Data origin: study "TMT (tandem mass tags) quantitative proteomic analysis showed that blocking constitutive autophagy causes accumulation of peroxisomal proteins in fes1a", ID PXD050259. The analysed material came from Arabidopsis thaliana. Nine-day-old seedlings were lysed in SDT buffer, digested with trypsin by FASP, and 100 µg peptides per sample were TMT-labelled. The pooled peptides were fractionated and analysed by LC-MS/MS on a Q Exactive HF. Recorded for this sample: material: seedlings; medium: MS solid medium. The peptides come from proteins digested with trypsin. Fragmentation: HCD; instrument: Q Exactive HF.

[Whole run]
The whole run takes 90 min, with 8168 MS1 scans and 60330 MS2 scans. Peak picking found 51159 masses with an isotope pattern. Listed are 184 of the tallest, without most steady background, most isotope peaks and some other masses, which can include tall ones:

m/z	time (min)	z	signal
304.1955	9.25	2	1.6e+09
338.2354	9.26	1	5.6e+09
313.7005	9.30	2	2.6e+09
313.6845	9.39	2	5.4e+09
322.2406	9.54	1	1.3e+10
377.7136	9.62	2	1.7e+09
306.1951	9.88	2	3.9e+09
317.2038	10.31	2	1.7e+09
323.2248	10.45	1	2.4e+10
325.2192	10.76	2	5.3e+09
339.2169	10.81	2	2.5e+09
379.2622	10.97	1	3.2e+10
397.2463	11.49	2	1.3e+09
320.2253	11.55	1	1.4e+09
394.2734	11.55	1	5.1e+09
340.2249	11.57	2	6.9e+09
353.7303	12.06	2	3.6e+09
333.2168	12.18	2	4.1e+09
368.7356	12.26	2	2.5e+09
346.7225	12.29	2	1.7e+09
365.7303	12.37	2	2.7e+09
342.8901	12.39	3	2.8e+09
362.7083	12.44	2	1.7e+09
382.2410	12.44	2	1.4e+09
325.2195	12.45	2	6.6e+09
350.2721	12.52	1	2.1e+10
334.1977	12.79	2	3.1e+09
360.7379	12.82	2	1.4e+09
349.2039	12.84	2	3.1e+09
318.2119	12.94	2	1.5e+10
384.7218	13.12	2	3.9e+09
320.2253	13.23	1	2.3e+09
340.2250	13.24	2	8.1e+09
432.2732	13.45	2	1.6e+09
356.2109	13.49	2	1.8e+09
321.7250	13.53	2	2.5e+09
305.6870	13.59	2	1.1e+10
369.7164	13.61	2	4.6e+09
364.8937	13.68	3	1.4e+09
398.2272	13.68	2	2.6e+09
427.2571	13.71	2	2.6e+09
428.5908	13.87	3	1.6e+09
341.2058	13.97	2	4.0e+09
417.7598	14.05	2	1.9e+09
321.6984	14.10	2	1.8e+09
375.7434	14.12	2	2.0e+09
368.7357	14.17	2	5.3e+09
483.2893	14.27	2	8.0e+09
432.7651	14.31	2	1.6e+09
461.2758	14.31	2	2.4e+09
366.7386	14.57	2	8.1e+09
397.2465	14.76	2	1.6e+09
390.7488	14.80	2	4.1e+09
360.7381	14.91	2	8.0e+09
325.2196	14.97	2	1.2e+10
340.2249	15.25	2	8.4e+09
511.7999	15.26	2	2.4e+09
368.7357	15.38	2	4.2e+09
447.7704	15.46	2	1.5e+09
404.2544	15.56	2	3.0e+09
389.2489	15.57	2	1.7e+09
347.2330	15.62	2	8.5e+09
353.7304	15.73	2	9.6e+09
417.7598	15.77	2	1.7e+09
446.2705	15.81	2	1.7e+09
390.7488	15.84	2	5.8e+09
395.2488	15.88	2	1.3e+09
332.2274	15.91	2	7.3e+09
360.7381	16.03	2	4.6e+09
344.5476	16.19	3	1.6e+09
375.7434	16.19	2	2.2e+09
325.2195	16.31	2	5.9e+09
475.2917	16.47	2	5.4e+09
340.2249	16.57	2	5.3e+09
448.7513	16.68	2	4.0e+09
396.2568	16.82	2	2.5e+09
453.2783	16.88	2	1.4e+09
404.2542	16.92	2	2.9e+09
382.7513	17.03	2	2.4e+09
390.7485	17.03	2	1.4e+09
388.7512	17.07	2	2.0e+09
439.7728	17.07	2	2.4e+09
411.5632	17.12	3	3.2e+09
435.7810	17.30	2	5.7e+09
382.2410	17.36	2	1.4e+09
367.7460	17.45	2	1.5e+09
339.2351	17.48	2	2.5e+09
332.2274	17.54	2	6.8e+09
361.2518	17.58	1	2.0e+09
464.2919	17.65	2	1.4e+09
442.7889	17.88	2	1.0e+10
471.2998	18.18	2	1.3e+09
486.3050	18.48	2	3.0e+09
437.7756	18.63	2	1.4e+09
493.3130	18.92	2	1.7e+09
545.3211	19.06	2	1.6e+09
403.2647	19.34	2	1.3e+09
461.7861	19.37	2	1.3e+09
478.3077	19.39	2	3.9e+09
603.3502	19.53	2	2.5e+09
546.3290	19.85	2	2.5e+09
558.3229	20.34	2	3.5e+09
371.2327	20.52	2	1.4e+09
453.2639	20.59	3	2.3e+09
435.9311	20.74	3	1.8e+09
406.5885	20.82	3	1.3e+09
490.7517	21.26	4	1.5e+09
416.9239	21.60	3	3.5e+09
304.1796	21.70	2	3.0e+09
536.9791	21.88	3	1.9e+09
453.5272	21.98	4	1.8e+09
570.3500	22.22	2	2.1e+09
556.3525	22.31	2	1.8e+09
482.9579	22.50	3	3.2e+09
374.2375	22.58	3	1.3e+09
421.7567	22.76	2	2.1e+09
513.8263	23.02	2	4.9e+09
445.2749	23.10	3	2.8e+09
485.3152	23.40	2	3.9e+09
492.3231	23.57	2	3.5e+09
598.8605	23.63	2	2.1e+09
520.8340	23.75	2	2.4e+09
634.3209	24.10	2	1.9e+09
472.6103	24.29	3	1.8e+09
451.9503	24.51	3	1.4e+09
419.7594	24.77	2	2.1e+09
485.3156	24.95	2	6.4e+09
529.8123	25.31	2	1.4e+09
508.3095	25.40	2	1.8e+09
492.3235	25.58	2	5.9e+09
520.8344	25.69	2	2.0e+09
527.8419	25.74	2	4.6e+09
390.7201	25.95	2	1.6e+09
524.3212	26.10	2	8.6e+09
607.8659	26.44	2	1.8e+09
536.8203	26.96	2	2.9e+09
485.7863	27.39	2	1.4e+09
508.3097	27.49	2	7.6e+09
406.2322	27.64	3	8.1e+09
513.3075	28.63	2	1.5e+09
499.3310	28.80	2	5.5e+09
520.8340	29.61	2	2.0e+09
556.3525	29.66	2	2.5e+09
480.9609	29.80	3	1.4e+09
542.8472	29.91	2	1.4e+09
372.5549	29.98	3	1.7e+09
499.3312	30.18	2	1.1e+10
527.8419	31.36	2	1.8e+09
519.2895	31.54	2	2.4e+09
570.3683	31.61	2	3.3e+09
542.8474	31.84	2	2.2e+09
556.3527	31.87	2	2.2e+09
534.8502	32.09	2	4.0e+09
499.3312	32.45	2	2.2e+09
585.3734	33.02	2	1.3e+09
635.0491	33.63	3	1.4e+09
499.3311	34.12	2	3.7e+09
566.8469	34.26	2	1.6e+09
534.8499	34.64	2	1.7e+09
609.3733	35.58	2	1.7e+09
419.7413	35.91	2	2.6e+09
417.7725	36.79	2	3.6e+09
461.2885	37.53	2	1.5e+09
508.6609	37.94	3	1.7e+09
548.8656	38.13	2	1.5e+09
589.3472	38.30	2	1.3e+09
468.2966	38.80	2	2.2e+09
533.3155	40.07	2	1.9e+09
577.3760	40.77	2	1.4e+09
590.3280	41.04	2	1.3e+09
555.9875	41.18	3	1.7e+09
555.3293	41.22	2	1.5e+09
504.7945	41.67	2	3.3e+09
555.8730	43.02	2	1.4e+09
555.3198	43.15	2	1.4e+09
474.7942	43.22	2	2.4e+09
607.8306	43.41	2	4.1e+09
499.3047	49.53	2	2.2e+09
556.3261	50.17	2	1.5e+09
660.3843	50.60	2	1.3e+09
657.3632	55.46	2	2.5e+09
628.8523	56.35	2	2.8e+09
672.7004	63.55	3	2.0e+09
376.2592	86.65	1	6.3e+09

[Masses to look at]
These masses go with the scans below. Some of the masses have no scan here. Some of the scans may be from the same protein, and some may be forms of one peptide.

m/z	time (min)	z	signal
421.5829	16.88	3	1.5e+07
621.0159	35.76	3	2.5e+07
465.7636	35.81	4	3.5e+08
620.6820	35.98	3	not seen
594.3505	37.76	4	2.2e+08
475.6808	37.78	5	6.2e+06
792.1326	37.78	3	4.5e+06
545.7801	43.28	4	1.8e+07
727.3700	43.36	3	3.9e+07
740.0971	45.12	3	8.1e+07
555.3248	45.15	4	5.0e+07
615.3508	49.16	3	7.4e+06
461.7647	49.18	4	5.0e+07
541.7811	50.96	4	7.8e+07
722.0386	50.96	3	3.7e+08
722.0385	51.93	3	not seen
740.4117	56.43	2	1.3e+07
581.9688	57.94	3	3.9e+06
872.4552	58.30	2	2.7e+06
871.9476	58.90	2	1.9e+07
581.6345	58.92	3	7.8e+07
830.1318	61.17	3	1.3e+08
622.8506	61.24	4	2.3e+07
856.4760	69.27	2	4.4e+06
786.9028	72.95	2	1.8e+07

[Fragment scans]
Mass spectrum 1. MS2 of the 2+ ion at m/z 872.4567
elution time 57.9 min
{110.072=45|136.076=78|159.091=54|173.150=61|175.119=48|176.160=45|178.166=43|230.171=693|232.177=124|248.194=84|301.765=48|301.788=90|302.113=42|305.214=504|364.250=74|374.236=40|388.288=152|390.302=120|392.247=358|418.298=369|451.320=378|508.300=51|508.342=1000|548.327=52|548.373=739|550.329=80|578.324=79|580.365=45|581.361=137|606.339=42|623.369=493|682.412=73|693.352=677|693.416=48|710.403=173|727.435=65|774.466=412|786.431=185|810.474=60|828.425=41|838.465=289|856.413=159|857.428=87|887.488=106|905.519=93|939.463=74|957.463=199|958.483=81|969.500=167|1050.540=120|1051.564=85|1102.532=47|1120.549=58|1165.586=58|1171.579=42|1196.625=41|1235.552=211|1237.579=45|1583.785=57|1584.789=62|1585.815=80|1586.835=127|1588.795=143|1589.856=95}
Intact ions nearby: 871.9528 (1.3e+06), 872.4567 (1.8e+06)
Proposed peptide: (tmtpro)-SWDYTYDGK(tmtpro) at M+1
Match probability: 90%
Alternative assignments: -
Source protein: AT4G23670 protein (At4g23670, Q9SUR0)
Fragment annotation:
451.320  y1
508.342  y2
623.369  y3
786.431  y4
1050.540  y6
392.247  b1
578.324  b2
693.352  b3
856.413  b4
957.463  b5
1235.552  b7
606.339  y3-NH3
364.250  a1
550.329  a2
828.425  a4
302.113  int(WD)
136.076  Imm-Y
159.091  Imm-W
305.214  tag ion

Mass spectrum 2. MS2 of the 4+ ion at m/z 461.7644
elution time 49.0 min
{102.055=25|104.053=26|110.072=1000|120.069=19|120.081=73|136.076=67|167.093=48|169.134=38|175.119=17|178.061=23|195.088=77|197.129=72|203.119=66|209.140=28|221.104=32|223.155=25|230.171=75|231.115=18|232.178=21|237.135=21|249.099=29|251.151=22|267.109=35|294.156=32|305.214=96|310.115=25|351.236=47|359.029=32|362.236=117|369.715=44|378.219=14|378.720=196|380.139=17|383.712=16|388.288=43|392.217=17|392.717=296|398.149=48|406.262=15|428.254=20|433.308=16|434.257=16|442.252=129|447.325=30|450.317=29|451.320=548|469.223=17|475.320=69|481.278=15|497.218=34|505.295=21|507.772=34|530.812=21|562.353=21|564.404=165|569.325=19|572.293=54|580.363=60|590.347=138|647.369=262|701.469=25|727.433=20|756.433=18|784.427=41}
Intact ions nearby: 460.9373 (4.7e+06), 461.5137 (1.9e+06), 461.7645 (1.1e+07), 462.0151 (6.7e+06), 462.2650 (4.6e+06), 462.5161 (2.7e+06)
Proposed peptide: (tmtpro)-GLDGHVMEHLK(tmtpro)
Match probability: 99%
Alternative assignments: -
Source protein: AT4G23670 protein (At4g23670, Q9SUR0)
Fragment annotation:
451.320  y1
564.404  y2
701.469  y3
351.236  y3^2+
481.278  y5^2+
530.812  y6^2+
362.236  b1
475.320  b2
590.347  b3
647.369  b4
784.427  b5
392.717  b5^2+
442.252  b6^2+
507.772  b7^2+
572.293  b8^2+
433.308  y1-H2O
383.712  b5-H2O^2+
447.325  a2
562.353  a3
756.433  a5
167.093  int(GH-CO)
195.088  int(GH)
209.140  int(HV-CO)
223.155  int(HL-CO)
231.115  int(VM)
237.135  int(HV)
249.099  int(EH-H2O)
251.151  int(HL)
267.109  int(EH)
294.156  int(GHV)
310.115  int(DGH)
380.139  int(MEH-H2O)
398.149  int(MEH)
497.218  int(HVME)
102.055  Imm-E
104.053  Imm-M
110.072  Imm-H
305.214  tag ion

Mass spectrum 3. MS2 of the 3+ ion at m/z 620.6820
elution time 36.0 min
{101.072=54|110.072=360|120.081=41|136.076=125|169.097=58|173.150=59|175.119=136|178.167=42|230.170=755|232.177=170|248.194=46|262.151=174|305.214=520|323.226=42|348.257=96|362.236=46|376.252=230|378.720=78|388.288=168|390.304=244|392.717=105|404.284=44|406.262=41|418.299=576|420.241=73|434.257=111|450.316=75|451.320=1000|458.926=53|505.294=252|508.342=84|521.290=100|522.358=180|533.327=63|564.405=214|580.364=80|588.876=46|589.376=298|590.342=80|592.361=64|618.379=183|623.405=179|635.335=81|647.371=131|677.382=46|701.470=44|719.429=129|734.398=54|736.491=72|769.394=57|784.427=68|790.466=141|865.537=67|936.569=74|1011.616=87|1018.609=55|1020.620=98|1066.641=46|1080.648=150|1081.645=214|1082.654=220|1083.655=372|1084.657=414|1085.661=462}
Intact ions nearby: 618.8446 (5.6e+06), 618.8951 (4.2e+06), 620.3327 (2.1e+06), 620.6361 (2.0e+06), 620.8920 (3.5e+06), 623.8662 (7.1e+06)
Against scan 2, this peptide measures about 16.00 Da heavier. Shared peaks include that scan's b1, b3, b4, b5, b5^2+, y1, y2 and y3.
Proposed peptide: (tmtpro)-GLDGHVM(ox)EHLK(tmtpro)
Match probability: 99%
Alternative assignments: -
Source protein: AT4G23670 protein (At4g23670, Q9SUR0)
Fragment annotation:
451.320  y1
564.405  y2
701.470  y3
362.236  b1
590.342  b3
647.371  b4
784.427  b5
392.717  b5^2+
110.072  Imm-H
305.214  tag ion

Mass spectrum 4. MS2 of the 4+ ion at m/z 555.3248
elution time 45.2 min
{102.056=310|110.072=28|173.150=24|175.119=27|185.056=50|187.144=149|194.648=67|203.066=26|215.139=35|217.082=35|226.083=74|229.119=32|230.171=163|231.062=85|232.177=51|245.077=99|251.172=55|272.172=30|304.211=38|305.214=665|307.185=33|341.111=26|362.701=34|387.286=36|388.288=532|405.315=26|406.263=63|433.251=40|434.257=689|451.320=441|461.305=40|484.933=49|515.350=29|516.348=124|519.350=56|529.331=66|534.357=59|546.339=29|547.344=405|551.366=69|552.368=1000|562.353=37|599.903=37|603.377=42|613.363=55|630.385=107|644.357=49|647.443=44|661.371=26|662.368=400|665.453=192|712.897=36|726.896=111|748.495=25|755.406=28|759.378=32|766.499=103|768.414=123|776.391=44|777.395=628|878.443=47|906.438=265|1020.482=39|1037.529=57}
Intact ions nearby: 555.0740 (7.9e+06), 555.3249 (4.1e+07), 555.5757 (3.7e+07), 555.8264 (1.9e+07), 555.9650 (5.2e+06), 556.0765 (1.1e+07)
Proposed peptide: (tmtpro)-EIDDENK(tmtpro)TLTK(tmtpro)
Match probability: 99%
Alternative assignments: -
Source protein: AT4G23670 protein (At4g23670, Q9SUR0)
Fragment annotation:
451.320  y1
552.368  y2
665.453  y3
766.499  y4
599.903  y5^2+
434.257  b1
547.344  b2
662.368  b3
777.395  b4
906.438  b5
1020.482  b6
726.896  b7^2+
534.357  y2-H2O
647.443  y3-H2O
748.495  y4-H2O
529.331  b2-H2O
644.357  b3-H2O
759.378  b4-H2O
768.414  b8-H2O^2+
406.263  a1
519.350  a2
878.443  a5
187.144  int(TL-CO)
203.066  int(DD-CO)
215.139  int(TL)
217.082  int(DE-CO)
229.119  int(ID)
231.062  int(DD)
245.077  int(DE)
102.056  Imm-E
305.214  tag ion

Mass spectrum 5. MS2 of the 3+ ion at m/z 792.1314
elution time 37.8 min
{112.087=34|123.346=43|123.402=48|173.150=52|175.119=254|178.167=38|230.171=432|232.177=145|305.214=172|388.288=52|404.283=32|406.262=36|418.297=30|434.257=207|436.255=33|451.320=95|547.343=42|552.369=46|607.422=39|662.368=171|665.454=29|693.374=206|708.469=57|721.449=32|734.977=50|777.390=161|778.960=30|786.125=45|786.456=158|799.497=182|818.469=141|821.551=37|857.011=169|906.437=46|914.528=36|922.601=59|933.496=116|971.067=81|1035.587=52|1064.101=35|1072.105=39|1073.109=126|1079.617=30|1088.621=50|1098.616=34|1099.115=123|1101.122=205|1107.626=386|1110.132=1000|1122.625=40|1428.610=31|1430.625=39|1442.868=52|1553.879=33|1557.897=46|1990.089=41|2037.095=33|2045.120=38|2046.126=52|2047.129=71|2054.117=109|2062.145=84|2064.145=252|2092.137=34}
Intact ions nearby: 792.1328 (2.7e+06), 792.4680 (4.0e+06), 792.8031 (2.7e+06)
Against scan 4, this peptide measures about 156.10 Da heavier. Recurring here: scan 4's b1, b2, b3, b4 and b5. Moved by the same mass: that scan's y1 to 607.422 (y2 here), y2 to 708.469 (y3 here), y3 to 821.551 (y4 here), y4 to 922.601 (y5 here).
Proposed peptide: (tmtpro)-EIDDENK(tmtpro)TLTK(tmtpro)R
Match probability: 99%
Alternative assignments: -
Source protein: AT4G23670 protein (At4g23670, Q9SUR0)
Fragment annotation:
175.119  y1
607.422  y2
708.469  y3
821.551  y4
922.601  y5
734.977  y7^2+
799.497  y8^2+
857.011  y9^2+
914.528  y10^2+
971.067  y11^2+
434.257  b1
547.343  b2
662.368  b3
777.390  b4
906.437  b5
406.262  a1
786.125  p-H2O^3+
786.456  p-NH3^3+
112.087  Imm-R-NH3
305.214  tag ion

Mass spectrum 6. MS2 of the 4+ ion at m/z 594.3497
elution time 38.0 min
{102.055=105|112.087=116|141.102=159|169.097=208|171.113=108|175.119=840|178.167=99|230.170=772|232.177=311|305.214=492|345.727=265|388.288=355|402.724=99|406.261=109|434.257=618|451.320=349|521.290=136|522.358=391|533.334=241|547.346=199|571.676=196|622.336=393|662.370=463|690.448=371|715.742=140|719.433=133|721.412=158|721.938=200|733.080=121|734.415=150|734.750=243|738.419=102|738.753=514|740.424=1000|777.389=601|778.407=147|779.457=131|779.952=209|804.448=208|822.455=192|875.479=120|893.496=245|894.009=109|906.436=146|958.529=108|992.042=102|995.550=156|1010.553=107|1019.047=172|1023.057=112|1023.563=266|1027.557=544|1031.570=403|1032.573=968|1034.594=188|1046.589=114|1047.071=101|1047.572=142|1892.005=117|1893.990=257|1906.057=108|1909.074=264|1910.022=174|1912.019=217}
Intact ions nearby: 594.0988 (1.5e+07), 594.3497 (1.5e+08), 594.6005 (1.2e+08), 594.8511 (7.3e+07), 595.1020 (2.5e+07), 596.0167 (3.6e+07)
The same neutral mass as scan 5, in a different charge state and at about the same time. Recurring here: that scan's b1, b2, b3, b4, b5 and y1.
Proposed peptide: (tmtpro)-EIDDENK(tmtpro)TLTK(tmtpro)R
Match probability: 99%
Alternative assignments: -
Source protein: AT4G23670 protein (At4g23670, Q9SUR0)
Fragment annotation:
175.119  y1
533.334  y8^3+
571.676  y9^3+
434.257  b1
547.346  b2
662.370  b3
777.389  b4
906.436  b5
875.479  b10-H2O^2+
406.261  a1
102.055  Imm-E
112.087  Imm-R-NH3
305.214  tag ion

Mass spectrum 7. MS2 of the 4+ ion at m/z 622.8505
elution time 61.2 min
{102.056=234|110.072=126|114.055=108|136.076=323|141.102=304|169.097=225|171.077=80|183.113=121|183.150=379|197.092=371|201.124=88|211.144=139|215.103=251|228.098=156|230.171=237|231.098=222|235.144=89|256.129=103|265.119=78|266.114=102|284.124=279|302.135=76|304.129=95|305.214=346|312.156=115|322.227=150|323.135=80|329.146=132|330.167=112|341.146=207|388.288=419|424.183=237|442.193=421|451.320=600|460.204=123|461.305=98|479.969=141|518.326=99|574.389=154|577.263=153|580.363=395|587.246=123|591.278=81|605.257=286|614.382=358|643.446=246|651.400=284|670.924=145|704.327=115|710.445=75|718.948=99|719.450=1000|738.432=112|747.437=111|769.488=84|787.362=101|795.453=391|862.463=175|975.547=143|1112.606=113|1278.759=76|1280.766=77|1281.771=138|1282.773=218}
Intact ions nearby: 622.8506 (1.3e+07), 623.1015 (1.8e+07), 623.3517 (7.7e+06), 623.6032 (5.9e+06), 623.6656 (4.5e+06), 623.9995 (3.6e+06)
Proposed peptide: (ac)-ATSGTYVTEVPLK(tmtpro)GSAEK(tmtpro)
Match probability: 99%
Alternative assignments: -
Source protein: AT4G23670 protein (At4g23670, Q9SUR0)
Fragment annotation:
451.320  y1
580.363  y2
651.400  y3
738.432  y4
795.453  y5
614.382  y6^2+
670.924  y7^2+
719.450  y8^2+
479.969  y8^3+
114.055  b1
215.103  b2
302.135  b3
460.204  b5
710.445  y8-H2O^2+
197.092  b2-H2O
284.124  b3-H2O
341.146  b4-H2O
442.193  b5-H2O
605.257  b6-H2O
704.327  b7-H2O
183.113  int(VT-H2O)
183.150  int(PL-CO)
201.124  int(VT)
211.144  int(PL)
231.098  int(TE)
265.119  int(TY)
312.156  int(VTE-H2O)
330.167  int(VTE)
643.446  int(PLK(tmtpro))
102.056  Imm-E
136.076  Imm-Y
305.214  tag ion

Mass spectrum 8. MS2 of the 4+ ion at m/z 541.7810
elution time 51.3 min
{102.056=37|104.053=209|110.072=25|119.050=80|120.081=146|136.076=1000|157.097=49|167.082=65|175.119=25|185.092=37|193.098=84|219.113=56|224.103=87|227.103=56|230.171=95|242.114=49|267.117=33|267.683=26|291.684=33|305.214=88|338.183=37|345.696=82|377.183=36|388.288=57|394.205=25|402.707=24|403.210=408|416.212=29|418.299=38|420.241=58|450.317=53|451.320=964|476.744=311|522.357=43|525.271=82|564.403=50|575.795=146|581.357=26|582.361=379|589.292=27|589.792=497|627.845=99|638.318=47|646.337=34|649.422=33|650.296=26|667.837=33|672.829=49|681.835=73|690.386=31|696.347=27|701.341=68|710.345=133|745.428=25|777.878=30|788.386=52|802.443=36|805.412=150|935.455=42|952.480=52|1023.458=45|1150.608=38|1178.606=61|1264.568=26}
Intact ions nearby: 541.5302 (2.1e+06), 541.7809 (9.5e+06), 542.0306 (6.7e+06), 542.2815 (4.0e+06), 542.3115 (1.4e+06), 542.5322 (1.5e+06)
Proposed peptide: (tmtpro)-RNDDFPEPSGYMK(tmtpro)
Match probability: 99%
Alternative assignments: -
Source protein: AT4G23670 protein (At4g23670, Q9SUR0)
Fragment annotation:
451.320  y1
582.361  y2
291.684  y2^2+
745.428  y3
802.443  y4
690.386  b3
345.696  b3^2+
805.412  b4
403.210  b4^2+
952.480  b5
476.744  b5^2+
525.271  b6^2+
589.792  b7^2+
638.318  b8^2+
681.835  b9^2+
710.345  b10^2+
788.386  b4-NH3
394.205  b4-H2O^2+
935.455  b5-NH3
672.829  b9-H2O^2+
701.341  b10-H2O^2+
157.097  int(PS-CO)
167.082  int(PS-H2O)
185.092  int(PS)
224.103  int(PSG-H2O)
227.103  int(PE)
242.114  int(PSG)
102.056  Imm-E
104.053  Imm-M
120.081  Imm-F
136.076  Imm-Y
305.214  tag ion

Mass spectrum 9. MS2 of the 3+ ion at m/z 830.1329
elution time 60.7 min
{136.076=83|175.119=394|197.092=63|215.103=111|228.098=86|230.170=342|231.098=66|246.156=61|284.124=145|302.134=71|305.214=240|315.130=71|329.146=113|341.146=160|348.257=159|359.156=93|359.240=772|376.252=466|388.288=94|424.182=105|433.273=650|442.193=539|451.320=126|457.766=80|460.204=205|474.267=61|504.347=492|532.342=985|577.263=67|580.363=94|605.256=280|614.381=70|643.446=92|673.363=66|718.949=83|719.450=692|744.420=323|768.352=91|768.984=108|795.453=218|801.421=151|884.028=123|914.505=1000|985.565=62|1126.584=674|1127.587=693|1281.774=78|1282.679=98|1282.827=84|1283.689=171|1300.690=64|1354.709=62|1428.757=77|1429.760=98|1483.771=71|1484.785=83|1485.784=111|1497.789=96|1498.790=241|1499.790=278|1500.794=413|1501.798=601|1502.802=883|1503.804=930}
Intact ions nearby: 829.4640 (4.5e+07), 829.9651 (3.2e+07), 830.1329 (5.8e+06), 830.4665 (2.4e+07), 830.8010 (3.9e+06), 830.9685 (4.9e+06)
Same neutral mass as scan 7, at another charge. Shared peaks include scan 7's b2, b3, b5, y1, y2, y5, y6^2+ and y8^2+.
Proposed peptide: (ac)-ATSGTYVTEVPLK(tmtpro)GSAEK(tmtpro)
Match probability: 99%
Alternative assignments: -
Source protein: AT4G23670 protein (At4g23670, Q9SUR0)
Fragment annotation:
451.320  y1
580.363  y2
795.453  y5
614.381  y6^2+
719.450  y8^2+
768.984  y9^2+
884.028  y11^2+
215.103  b2
302.134  b3
359.156  b4
460.204  b5
197.092  b2-H2O
284.124  b3-H2O
341.146  b4-H2O
442.193  b5-H2O
605.256  b6-H2O
136.076  Imm-Y
305.214  tag ion
Another precursor seems to contribute: (tmtpro)-AGVPDLGAAQDLAR, 2+, precursor 829.47. Ions: y1 175.119, y2 246.156, y3 359.240, b2 433.273, y4 474.267, b3 532.342, y6 673.363, b5 744.420, y8 801.421, y9 914.505, b8 985.565, y11 1126.584, y13 1282.679

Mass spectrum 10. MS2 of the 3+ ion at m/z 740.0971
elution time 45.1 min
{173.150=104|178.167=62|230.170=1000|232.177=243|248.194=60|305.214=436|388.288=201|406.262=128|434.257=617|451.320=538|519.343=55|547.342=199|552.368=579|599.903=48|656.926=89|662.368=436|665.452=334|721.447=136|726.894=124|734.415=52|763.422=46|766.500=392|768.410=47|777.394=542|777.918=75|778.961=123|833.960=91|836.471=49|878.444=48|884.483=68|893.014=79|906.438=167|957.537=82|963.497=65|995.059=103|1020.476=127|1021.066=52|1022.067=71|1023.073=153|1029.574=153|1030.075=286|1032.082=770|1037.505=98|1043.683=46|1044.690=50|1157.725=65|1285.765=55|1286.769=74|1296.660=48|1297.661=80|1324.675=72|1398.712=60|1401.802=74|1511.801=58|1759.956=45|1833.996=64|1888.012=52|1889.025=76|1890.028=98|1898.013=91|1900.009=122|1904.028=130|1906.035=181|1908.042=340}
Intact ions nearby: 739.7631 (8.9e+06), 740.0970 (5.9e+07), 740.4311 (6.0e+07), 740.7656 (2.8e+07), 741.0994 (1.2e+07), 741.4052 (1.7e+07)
Same neutral mass as scan 4, in a different charge state and at about the same time. Shared peaks include that scan's b5, b6, b7^2+, y1, y2, y3, y4 and y5^2+.
Proposed peptide: (tmtpro)-EIDDENK(tmtpro)TLTK(tmtpro)
Match probability: 99%
Alternative assignments: -
Source protein: AT4G23670 protein (At4g23670, Q9SUR0)
Fragment annotation:
451.320  y1
552.368  y2
665.452  y3
766.500  y4
599.903  y5^2+
656.926  y6^2+
721.447  y7^2+
778.961  y8^2+
836.471  y9^2+
893.014  y10^2+
434.257  b1
547.342  b2
662.368  b3
777.394  b4
906.438  b5
1020.476  b6
726.894  b7^2+
833.960  b9^2+
884.483  b10^2+
768.410  b8-H2O^2+
406.262  a1
519.343  a2
878.444  a5
734.415  p-NH3^3+
305.214  tag ion

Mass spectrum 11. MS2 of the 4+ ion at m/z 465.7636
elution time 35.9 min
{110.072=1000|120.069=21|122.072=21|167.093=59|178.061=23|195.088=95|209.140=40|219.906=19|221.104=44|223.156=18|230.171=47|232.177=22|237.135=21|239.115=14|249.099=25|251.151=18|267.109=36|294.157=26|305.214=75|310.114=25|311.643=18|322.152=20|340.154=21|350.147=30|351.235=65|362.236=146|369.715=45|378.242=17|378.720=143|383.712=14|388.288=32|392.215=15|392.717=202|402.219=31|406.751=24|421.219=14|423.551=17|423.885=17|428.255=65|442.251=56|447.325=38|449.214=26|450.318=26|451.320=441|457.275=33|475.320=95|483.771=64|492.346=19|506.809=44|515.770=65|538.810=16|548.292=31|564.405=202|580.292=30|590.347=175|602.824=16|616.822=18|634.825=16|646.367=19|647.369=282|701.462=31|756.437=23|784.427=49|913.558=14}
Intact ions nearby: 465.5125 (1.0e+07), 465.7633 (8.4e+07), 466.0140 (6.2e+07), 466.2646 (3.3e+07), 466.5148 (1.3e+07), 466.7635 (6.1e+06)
The same neutral mass as scan 3, at another charge and at about the same time. The peaks in common include scan 3's b1, b3, b4, b5, b5^2+, y1, y2 and y3.
Proposed peptide: (tmtpro)-GLDGHVM(ox)EHLK(tmtpro)
Match probability: 99%
Alternative assignments: -
Source protein: AT4G23670 protein (At4g23670, Q9SUR0)
Fragment annotation:
451.320  y1
564.405  y2
701.462  y3
351.235  y3^2+
538.810  y6^2+
362.236  b1
475.320  b2
590.347  b3
647.369  b4
784.427  b5
392.717  b5^2+
442.251  b6^2+
515.770  b7^2+
580.292  b8^2+
406.751  y4-H2O^2+
506.809  y6-CH4SO^2+
383.712  b5-H2O^2+
447.325  a2
756.437  a5
167.093  int(GH-CO)
195.088  int(GH)
209.140  int(HV-CO)
223.156  int(HL-CO)
237.135  int(HV)
239.115  int(EH-CO)
249.099  int(EH-H2O)
251.151  int(HL)
267.109  int(EH)
294.157  int(GHV)
310.114  int(DGH)
110.072  Imm-H
305.214  tag ion

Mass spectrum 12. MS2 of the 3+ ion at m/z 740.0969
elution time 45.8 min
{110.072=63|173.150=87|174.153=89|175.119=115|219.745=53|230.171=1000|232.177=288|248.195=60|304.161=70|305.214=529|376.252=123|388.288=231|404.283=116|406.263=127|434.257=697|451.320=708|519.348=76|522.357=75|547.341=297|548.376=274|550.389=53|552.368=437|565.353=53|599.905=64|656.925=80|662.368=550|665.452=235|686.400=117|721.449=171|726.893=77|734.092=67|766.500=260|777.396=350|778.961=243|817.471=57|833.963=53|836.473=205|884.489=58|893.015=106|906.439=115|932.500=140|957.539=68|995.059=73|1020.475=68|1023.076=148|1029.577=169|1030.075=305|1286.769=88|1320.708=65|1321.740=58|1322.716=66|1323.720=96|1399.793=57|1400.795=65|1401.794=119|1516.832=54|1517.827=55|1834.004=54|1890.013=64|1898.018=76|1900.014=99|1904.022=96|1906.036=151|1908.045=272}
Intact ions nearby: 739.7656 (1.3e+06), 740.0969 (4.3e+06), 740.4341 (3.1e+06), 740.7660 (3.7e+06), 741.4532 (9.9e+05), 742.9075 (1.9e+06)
Same precursor as scan 10. Shared peaks include that scan's y3, y4, y5^2+, y6^2+, y7^2+, y8^2+, y9^2+ and y10^2+.
Proposed peptide: (tmtpro)-EIDDENK(tmtpro)TLTK(tmtpro)
Match probability: 99%
Alternative assignments: -
Source protein: AT4G23670 protein (At4g23670, Q9SUR0)
Fragment annotation:
451.320  y1
552.368  y2
665.452  y3
766.500  y4
599.905  y5^2+
656.925  y6^2+
721.449  y7^2+
778.961  y8^2+
836.473  y9^2+
893.015  y10^2+
434.257  b1
547.341  b2
662.368  b3
777.396  b4
906.439  b5
1020.475  b6
726.893  b7^2+
833.963  b9^2+
884.489  b10^2+
406.263  a1
519.348  a2
734.092  p-H2O^3+
305.214  tag ion

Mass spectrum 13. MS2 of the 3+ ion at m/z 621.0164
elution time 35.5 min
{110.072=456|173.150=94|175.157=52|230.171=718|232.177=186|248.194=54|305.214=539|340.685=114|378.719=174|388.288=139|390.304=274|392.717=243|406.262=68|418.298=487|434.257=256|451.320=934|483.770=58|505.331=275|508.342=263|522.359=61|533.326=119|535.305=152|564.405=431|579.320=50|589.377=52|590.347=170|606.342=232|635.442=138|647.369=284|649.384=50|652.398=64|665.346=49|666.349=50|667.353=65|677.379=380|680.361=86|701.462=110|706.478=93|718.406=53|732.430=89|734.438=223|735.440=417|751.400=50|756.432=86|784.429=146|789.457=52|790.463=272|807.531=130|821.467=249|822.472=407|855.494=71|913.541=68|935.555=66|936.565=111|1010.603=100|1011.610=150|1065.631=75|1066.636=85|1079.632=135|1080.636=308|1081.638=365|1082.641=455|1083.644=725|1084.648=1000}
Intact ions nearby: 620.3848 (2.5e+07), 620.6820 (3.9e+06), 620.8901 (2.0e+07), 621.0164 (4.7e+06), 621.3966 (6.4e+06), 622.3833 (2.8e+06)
Proposed peptide: (tmtpro)-GLDGHVM(ox)EHLK(tmtpro) at M+1
Match probability: 95%
Alternative assignments: -
Source protein: AT4G23670 protein (At4g23670, Q9SUR0)
Fragment annotation:
451.320  y1
564.405  y2
701.462  y3
590.347  b3
647.369  b4
784.429  b5
392.717  b5^2+
913.541  y5-CH4SO
756.432  a5
110.072  Imm-H
305.214  tag ion

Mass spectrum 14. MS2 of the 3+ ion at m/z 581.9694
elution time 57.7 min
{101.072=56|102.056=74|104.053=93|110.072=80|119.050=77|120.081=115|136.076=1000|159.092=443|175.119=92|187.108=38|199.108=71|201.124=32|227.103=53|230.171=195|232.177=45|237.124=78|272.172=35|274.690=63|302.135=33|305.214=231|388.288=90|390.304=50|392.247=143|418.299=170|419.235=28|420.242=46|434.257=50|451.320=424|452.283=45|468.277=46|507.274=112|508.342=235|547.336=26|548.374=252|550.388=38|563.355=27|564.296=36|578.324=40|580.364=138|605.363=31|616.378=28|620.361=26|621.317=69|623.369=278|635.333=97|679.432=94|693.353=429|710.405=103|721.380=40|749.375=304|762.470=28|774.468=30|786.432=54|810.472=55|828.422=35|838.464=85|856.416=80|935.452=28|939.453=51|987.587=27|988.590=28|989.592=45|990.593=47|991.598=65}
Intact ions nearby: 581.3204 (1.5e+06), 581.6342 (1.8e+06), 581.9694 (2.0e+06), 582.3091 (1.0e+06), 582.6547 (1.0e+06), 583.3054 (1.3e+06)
Proposed peptide: (tmtpro)-SWDYTYDGK(tmtpro) at M+1
Match probability: 99%
Alternative assignments: -
Source protein: AT4G23670 protein (At4g23670, Q9SUR0)
Fragment annotation:
451.320  y1
508.342  y2
623.369  y3
786.432  y4
392.247  b1
578.324  b2
693.353  b3
856.416  b4
605.363  y3-H2O
939.453  b5-H2O
828.422  a4
136.076  Imm-Y
159.092  Imm-W
305.214  tag ion

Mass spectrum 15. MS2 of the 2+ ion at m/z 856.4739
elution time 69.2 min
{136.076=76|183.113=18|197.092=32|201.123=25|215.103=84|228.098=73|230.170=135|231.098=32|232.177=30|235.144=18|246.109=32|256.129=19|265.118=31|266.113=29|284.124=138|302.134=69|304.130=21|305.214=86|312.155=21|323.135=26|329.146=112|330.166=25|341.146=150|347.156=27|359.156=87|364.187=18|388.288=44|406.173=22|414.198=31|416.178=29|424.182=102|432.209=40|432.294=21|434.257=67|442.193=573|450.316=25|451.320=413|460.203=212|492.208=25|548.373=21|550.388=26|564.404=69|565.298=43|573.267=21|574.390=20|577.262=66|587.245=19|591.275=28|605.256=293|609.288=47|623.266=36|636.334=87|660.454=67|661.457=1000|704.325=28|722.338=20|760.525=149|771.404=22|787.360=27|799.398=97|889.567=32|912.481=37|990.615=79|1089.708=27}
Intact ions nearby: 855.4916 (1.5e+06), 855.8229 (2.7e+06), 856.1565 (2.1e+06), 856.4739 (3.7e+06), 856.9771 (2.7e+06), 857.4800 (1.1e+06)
Compared with scan 7, the neutral mass is about 776.44 Da lighter. Recurring here: scan 7's b2, b3, b5 and y1.
Proposed peptide: (ac)-ATSGTYVTEVPLK(tmtpro)
Match probability: 99%
Alternative assignments: -
Source protein: AT4G23670 protein (At4g23670, Q9SUR0) (or a close relative)
Fragment annotation:
451.320  y1
564.404  y2
661.457  y3
760.525  y4
889.567  y5
990.615  y6
215.103  b2
302.134  b3
359.156  b4
460.203  b5
623.266  b6
722.338  b7
197.092  b2-H2O
284.124  b3-H2O
341.146  b4-H2O
442.193  b5-H2O
605.256  b6-H2O
704.325  b7-H2O
432.209  a5
183.113  int(VT-H2O)
201.123  int(VT)
228.098  int(TSG-H2O)
231.098  int(TE)
246.109  int(TSG)
265.118  int(TY)
312.155  int(VTE-H2O)
330.166  int(VTE)
347.156  int(TSGT)
364.187  int(TYV)
136.076  Imm-Y
305.214  tag ion

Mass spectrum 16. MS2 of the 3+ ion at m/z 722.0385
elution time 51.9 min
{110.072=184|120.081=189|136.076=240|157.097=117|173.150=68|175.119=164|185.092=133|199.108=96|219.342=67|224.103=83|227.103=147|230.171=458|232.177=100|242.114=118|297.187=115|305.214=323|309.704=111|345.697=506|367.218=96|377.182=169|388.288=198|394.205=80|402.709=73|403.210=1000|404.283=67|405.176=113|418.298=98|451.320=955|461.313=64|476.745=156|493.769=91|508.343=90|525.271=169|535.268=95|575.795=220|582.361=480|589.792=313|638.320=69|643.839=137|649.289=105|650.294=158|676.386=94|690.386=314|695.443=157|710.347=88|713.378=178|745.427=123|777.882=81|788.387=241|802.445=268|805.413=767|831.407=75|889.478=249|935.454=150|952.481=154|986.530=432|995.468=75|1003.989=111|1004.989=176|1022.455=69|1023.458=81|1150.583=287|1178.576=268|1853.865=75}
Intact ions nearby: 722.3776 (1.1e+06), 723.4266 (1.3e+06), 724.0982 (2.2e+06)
Same neutral mass as scan 8, in a different charge state. The peaks in common include that scan's b6^2+, b7^2+, b8^2+, b10^2+, y1, y2, y3 and y4.
Proposed peptide: (tmtpro)-RNDDFPEPSGYMK(tmtpro)
Match probability: 99%
Alternative assignments: -
Source protein: AT4G23670 protein (At4g23670, Q9SUR0)
Fragment annotation:
451.320  y1
582.361  y2
745.427  y3
802.445  y4
889.478  y5
986.530  y6
493.769  y6^2+
461.313  b1
690.386  b3
345.697  b3^2+
805.413  b4
403.210  b4^2+
952.481  b5
476.745  b5^2+
525.271  b6^2+
1178.576  b7
589.792  b7^2+
638.320  b8^2+
710.347  b10^2+
788.387  b4-NH3
394.205  b4-H2O^2+
935.454  b5-NH3
1150.583  a7
157.097  int(PS-CO)
185.092  int(PS)
199.108  int(PE-CO)
224.103  int(PSG-H2O)
227.103  int(PE)
242.114  int(PSG)
405.176  int(PSGY)
120.081  Imm-F
136.076  Imm-Y
305.214  tag ion

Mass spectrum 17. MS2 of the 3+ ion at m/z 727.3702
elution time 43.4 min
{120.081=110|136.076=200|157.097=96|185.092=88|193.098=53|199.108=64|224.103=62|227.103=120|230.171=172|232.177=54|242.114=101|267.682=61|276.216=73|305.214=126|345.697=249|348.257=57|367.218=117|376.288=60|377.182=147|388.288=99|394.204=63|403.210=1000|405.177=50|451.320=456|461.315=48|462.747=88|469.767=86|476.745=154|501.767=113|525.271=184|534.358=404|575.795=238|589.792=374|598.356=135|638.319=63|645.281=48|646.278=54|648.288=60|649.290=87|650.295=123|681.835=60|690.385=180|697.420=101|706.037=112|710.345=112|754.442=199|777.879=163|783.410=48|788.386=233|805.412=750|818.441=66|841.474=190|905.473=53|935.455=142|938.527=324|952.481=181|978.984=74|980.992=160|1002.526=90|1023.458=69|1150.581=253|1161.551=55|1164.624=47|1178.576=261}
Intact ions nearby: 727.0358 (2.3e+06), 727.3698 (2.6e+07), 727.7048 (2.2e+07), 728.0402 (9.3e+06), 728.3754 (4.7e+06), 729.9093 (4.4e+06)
Against scan 8, this peptide measures about 15.99 Da heavier. The peaks in common include scan 8's b5, b5^2+, b6^2+, b7^2+, b8^2+, b9^2+, b10^2+ and y1. Shifted by that mass: scan 8's y2 to 598.356, y4 to 818.441.
Proposed peptide: (tmtpro)-RNDDFPEPSGYM(ox)K(tmtpro)
Match probability: 99%
Alternative assignments: -
Source protein: AT4G23670 protein (At4g23670, Q9SUR0)
Fragment annotation:
451.320  y1
598.356  y2
818.441  y4
905.473  y5
1002.526  y6
501.767  y6^2+
461.315  b1
690.385  b3
345.697  b3^2+
805.412  b4
403.210  b4^2+
952.481  b5
476.745  b5^2+
525.271  b6^2+
1178.576  b7
589.792  b7^2+
638.319  b8^2+
681.835  b9^2+
710.345  b10^2+
534.358  y2-CH4SO
697.420  y3-CH4SO
754.442  y4-CH4SO
841.474  y5-CH4SO
938.527  y6-CH4SO
469.767  y6-CH4SO^2+
1164.624  y8-CH4SO
788.386  b4-NH3
394.204  b4-H2O^2+
935.455  b5-NH3
1161.551  b7-NH3
1150.581  a7
706.037  p-CH4SO^3+
157.097  int(PS-CO)
185.092  int(PS)
199.108  int(PE-CO)
224.103  int(PSG-H2O)
227.103  int(PE)
242.114  int(PSG)
405.177  int(PSGY)
120.081  Imm-F
136.076  Imm-Y
305.214  tag ion

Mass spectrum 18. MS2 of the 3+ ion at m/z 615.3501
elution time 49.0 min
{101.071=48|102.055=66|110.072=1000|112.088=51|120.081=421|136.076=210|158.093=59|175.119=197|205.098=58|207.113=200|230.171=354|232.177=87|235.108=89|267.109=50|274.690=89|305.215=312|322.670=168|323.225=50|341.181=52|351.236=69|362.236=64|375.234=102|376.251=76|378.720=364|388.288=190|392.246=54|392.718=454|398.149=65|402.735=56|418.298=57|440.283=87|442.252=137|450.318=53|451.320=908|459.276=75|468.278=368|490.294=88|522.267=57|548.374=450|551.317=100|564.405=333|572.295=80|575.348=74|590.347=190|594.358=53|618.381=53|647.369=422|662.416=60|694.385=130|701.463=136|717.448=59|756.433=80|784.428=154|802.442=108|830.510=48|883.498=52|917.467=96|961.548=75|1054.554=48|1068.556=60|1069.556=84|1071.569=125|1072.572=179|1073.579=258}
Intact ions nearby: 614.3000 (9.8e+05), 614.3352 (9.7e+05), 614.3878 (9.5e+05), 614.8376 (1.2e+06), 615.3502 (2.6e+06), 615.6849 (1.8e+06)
Same neutral mass as scan 2, at another charge and at about the same time. Recurring here: scan 2's b5, b5^2+, b6^2+, b8^2+, y1, y2, y3 and y3^2+.
Proposed peptide: (tmtpro)-GLDGHVMEHLK(tmtpro)
Match probability: 99%
Alternative assignments: -
Source protein: AT4G23670 protein (At4g23670, Q9SUR0)
Fragment annotation:
451.320  y1
564.405  y2
701.463  y3
351.236  y3^2+
830.510  y4
961.548  y5
362.236  b1
590.347  b3
647.369  b4
784.428  b5
392.718  b5^2+
883.498  b6
442.252  b6^2+
572.295  b8^2+
756.433  a5
398.149  int(MEH)
102.055  Imm-E
110.072  Imm-H
305.215  tag ion

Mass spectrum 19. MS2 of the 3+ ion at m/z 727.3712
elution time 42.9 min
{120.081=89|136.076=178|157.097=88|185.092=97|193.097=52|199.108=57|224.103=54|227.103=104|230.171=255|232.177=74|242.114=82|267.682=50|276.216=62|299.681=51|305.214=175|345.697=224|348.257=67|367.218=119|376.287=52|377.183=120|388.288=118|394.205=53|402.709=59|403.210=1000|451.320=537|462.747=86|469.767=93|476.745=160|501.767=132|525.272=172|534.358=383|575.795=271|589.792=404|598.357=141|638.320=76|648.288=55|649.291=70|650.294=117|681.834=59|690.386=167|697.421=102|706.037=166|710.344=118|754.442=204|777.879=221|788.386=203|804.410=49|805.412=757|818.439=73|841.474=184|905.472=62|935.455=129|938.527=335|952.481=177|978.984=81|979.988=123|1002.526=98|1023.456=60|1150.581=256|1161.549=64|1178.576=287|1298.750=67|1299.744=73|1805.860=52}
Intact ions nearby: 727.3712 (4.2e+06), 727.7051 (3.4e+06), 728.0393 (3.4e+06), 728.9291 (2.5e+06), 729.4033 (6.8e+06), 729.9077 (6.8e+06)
The same precursor as scan 17. Recurring here: scan 17's b9^2+, b10^2+, y1, y2, y4, y5, y6 and y6^2+.
Proposed peptide: (tmtpro)-RNDDFPEPSGYM(ox)K(tmtpro)
Match probability: 99%
Alternative assignments: -
Source protein: AT4G23670 protein (At4g23670, Q9SUR0)
Fragment annotation:
451.320  y1
598.357  y2
299.681  y2^2+
818.439  y4
905.472  y5
1002.526  y6
501.767  y6^2+
690.386  b3
345.697  b3^2+
805.412  b4
403.210  b4^2+
952.481  b5
476.745  b5^2+
525.272  b6^2+
1178.576  b7
589.792  b7^2+
638.320  b8^2+
681.834  b9^2+
710.344  b10^2+
534.358  y2-CH4SO
267.682  y2-CH4SO^2+
697.421  y3-CH4SO
754.442  y4-CH4SO
841.474  y5-CH4SO
938.527  y6-CH4SO
469.767  y6-CH4SO^2+
788.386  b4-NH3
394.205  b4-H2O^2+
935.455  b5-NH3
1161.549  b7-NH3
1150.581  a7
706.037  p-CH4SO^3+
157.097  int(PS-CO)
185.092  int(PS)
199.108  int(PE-CO)
224.103  int(PSG-H2O)
227.103  int(PE)
242.114  int(PSG)
120.081  Imm-F
136.076  Imm-Y
305.214  tag ion

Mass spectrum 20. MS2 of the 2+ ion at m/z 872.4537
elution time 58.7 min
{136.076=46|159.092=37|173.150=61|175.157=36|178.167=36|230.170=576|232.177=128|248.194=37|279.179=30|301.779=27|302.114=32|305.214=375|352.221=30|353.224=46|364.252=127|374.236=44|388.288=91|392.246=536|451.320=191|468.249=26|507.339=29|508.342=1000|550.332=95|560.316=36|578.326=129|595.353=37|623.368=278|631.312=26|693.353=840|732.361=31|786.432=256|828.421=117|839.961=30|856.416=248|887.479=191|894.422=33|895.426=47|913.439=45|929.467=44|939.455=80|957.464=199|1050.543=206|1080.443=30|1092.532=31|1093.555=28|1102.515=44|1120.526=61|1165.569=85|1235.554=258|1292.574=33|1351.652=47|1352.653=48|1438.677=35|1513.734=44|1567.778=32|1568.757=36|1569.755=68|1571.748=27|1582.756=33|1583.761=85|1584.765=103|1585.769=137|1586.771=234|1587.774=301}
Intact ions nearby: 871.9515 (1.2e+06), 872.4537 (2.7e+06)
Proposed peptide: (tmtpro)-SWDYTYDGK(tmtpro) at M+1
Match probability: 99%
Alternative assignments: -
Source protein: AT4G23670 protein (At4g23670, Q9SUR0)
Fragment annotation:
451.320  y1
508.342  y2
623.368  y3
786.432  y4
887.479  y5
1050.543  y6
1165.569  y7
1351.652  y8
392.246  b1
578.326  b2
693.353  b3
856.416  b4
957.464  b5
1120.526  b6
1235.554  b7
1292.574  b8
560.316  b2-H2O
939.455  b5-H2O
1102.515  b6-H2O
364.252  a1
550.332  a2
828.421  a4
929.467  a5
1092.532  a6
302.114  int(WD)
136.076  Imm-Y
159.092  Imm-W
305.214  tag ion
1352.653  y8 iso1

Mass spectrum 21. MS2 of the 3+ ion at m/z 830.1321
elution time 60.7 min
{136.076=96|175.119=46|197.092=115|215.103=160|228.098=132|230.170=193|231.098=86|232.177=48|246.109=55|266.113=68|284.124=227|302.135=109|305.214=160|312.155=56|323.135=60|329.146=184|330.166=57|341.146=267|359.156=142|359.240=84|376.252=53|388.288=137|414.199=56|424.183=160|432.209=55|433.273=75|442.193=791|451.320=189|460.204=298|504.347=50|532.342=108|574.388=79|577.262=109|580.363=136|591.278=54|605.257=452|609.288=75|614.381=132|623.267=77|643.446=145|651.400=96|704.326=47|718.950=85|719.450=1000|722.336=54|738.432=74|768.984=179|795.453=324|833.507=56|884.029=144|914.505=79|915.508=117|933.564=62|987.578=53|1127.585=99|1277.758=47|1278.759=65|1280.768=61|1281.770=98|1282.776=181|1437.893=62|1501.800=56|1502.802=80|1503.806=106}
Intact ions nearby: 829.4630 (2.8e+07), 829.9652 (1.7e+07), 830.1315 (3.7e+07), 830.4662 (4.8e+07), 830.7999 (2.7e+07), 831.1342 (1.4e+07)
The same neutral mass as scan 7, at another charge and at about the same time. The peaks in common include that scan's b5, y1, y2, y3, y4, y5, y6^2+ and y8^2+.
Proposed peptide: (ac)-ATSGTYVTEVPLK(tmtpro)GSAEK(tmtpro)
Match probability: 99%
Alternative assignments: -
Source protein: AT4G23670 protein (At4g23670, Q9SUR0)
Fragment annotation:
451.320  y1
580.363  y2
651.400  y3
738.432  y4
795.453  y5
614.381  y6^2+
1437.893  y8
719.450  y8^2+
768.984  y9^2+
833.507  y10^2+
884.029  y11^2+
933.564  y12^2+
215.103  b2
302.135  b3
359.156  b4
460.204  b5
623.267  b6
722.336  b7
197.092  b2-H2O
284.124  b3-H2O
341.146  b4-H2O
442.193  b5-H2O
605.257  b6-H2O
704.326  b7-H2O
432.209  a5
228.098  int(TSG-H2O)
231.098  int(TE)
246.109  int(TSG)
312.155  int(VTE-H2O)
330.166  int(VTE)
643.446  int(PLK(tmtpro))
136.076  Imm-Y
305.214  tag ion

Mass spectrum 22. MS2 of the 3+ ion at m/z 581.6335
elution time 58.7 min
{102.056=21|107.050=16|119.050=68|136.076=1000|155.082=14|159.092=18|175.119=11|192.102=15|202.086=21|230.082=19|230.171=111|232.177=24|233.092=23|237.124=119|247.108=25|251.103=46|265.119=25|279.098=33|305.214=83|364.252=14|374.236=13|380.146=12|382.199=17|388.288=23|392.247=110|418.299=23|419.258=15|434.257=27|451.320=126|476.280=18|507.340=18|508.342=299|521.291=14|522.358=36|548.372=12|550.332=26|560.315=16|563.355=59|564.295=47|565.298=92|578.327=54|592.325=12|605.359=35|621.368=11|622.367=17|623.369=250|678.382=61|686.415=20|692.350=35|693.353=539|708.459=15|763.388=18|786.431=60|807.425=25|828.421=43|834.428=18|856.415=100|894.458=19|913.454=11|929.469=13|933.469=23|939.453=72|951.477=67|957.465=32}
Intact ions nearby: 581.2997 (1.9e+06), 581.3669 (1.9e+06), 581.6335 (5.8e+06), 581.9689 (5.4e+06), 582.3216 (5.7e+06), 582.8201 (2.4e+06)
Proposed peptide: (tmtpro)-SWDYTYDGK(tmtpro)
Match probability: 99%
Alternative assignments: -
Source protein: AT4G23670 protein (At4g23670, Q9SUR0)
Fragment annotation:
451.320  y1
508.342  y2
623.369  y3
786.431  y4
392.247  b1
578.327  b2
693.353  b3
856.415  b4
957.465  b5
605.359  y3-H2O
560.315  b2-H2O
939.453  b5-H2O
364.252  a1
550.332  a2
828.421  a4
929.469  a5
237.124  int(YT-CO)
247.108  int(YT-H2O)
251.103  int(DY-CO)
265.119  int(YT)
279.098  int(DY)
380.146  int(DYT)
136.076  Imm-Y
159.092  Imm-W
305.214  tag ion

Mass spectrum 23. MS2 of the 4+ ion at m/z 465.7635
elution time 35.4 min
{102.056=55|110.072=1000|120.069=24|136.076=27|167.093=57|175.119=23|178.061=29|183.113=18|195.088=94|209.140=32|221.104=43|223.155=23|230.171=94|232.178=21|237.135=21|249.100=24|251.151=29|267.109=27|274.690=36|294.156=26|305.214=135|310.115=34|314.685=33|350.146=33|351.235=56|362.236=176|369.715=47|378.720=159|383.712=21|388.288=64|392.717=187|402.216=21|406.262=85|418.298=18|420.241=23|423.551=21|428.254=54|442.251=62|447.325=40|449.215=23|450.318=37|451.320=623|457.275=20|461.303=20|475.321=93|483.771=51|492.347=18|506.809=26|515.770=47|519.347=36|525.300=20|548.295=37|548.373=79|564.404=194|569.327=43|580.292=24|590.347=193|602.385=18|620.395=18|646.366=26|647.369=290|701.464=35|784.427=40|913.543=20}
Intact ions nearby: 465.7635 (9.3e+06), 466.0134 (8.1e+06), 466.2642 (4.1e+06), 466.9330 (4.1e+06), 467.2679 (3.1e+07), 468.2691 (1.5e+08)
The same precursor as scan 11. Recurring here: scan 11's b5^2+, b6^2+, b7^2+, b8^2+, y1, y2, y3 and y3^2+.
Proposed peptide: (tmtpro)-GLDGHVM(ox)EHLK(tmtpro)
Match probability: 99%
Alternative assignments: -
Source protein: AT4G23670 protein (At4g23670, Q9SUR0)
Fragment annotation:
451.320  y1
564.404  y2
701.464  y3
351.235  y3^2+
362.236  b1
475.321  b2
590.347  b3
647.369  b4
784.427  b5
392.717  b5^2+
442.251  b6^2+
515.770  b7^2+
580.292  b8^2+
913.543  y5-CH4SO
383.712  b5-H2O^2+
447.325  a2
167.093  int(GH-CO)
195.088  int(GH)
209.140  int(HV-CO)
223.155  int(HL-CO)
237.135  int(HV)
249.100  int(EH-H2O)
251.151  int(HL)
267.109  int(EH)
294.156  int(GHV)
310.115  int(DGH)
102.056  Imm-E
110.072  Imm-H
305.214  tag ion

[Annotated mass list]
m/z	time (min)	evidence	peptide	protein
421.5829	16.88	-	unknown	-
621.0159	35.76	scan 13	(tmtpro)-GLDGHVM(ox)EHLK(tmtpro) at M+1	AT4G23670 protein (Q9SUR0)
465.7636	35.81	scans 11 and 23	(tmtpro)-GLDGHVM(ox)EHLK(tmtpro)	AT4G23670 protein (Q9SUR0)
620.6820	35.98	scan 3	(tmtpro)-GLDGHVM(ox)EHLK(tmtpro)	AT4G23670 protein (Q9SUR0)
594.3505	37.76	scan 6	(tmtpro)-EIDDENK(tmtpro)TLTK(tmtpro)R	AT4G23670 protein (Q9SUR0)
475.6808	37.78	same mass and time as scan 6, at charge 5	(tmtpro)-EIDDENK(tmtpro)TLTK(tmtpro)R	AT4G23670 protein (Q9SUR0)
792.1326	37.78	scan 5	(tmtpro)-EIDDENK(tmtpro)TLTK(tmtpro)R	AT4G23670 protein (Q9SUR0)
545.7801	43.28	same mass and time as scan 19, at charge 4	(tmtpro)-RNDDFPEPSGYM(ox)K(tmtpro)	AT4G23670 protein (Q9SUR0)
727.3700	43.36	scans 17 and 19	(tmtpro)-RNDDFPEPSGYM(ox)K(tmtpro)	AT4G23670 protein (Q9SUR0)
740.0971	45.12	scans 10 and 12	(tmtpro)-EIDDENK(tmtpro)TLTK(tmtpro)	AT4G23670 protein (Q9SUR0)
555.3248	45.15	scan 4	(tmtpro)-EIDDENK(tmtpro)TLTK(tmtpro)	AT4G23670 protein (Q9SUR0)
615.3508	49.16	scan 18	(tmtpro)-GLDGHVMEHLK(tmtpro)	AT4G23670 protein (Q9SUR0)
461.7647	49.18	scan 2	(tmtpro)-GLDGHVMEHLK(tmtpro)	AT4G23670 protein (Q9SUR0)
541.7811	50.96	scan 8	(tmtpro)-RNDDFPEPSGYMK(tmtpro)	AT4G23670 protein (Q9SUR0)
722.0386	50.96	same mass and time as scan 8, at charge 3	(tmtpro)-RNDDFPEPSGYMK(tmtpro)	AT4G23670 protein (Q9SUR0)
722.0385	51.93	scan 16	(tmtpro)-RNDDFPEPSGYMK(tmtpro)	AT4G23670 protein (Q9SUR0)
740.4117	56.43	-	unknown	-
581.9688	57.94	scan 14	(tmtpro)-SWDYTYDGK(tmtpro) at M+1	AT4G23670 protein (Q9SUR0)
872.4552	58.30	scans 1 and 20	(tmtpro)-SWDYTYDGK(tmtpro) at M+1	AT4G23670 protein (Q9SUR0)
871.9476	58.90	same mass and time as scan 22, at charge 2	(tmtpro)-SWDYTYDGK(tmtpro)	AT4G23670 protein (Q9SUR0)
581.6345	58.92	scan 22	(tmtpro)-SWDYTYDGK(tmtpro)	AT4G23670 protein (Q9SUR0)
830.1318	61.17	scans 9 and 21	(ac)-ATSGTYVTEVPLK(tmtpro)GSAEK(tmtpro)	AT4G23670 protein (Q9SUR0)
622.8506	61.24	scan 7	(ac)-ATSGTYVTEVPLK(tmtpro)GSAEK(tmtpro)	AT4G23670 protein (Q9SUR0)
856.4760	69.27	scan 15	(ac)-ATSGTYVTEVPLK(tmtpro)	AT4G23670 protein (Q9SUR0) (or a close relative)
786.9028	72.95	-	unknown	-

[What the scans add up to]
- Scans 1, 2, 3, 4, 5, 6, 7, 8, 9, 10, 11, 12, 13, 14, 15, 16, 17, 18, 19, 20, 21, 22 and 23: 7 peptides of AT4G23670 protein (At4g23670, Q9SUR0). These scans cover residues 2-19, 57-65, 74-96 and 123-135 of its 151 residues. 1 of the peptides could also come from a close relative.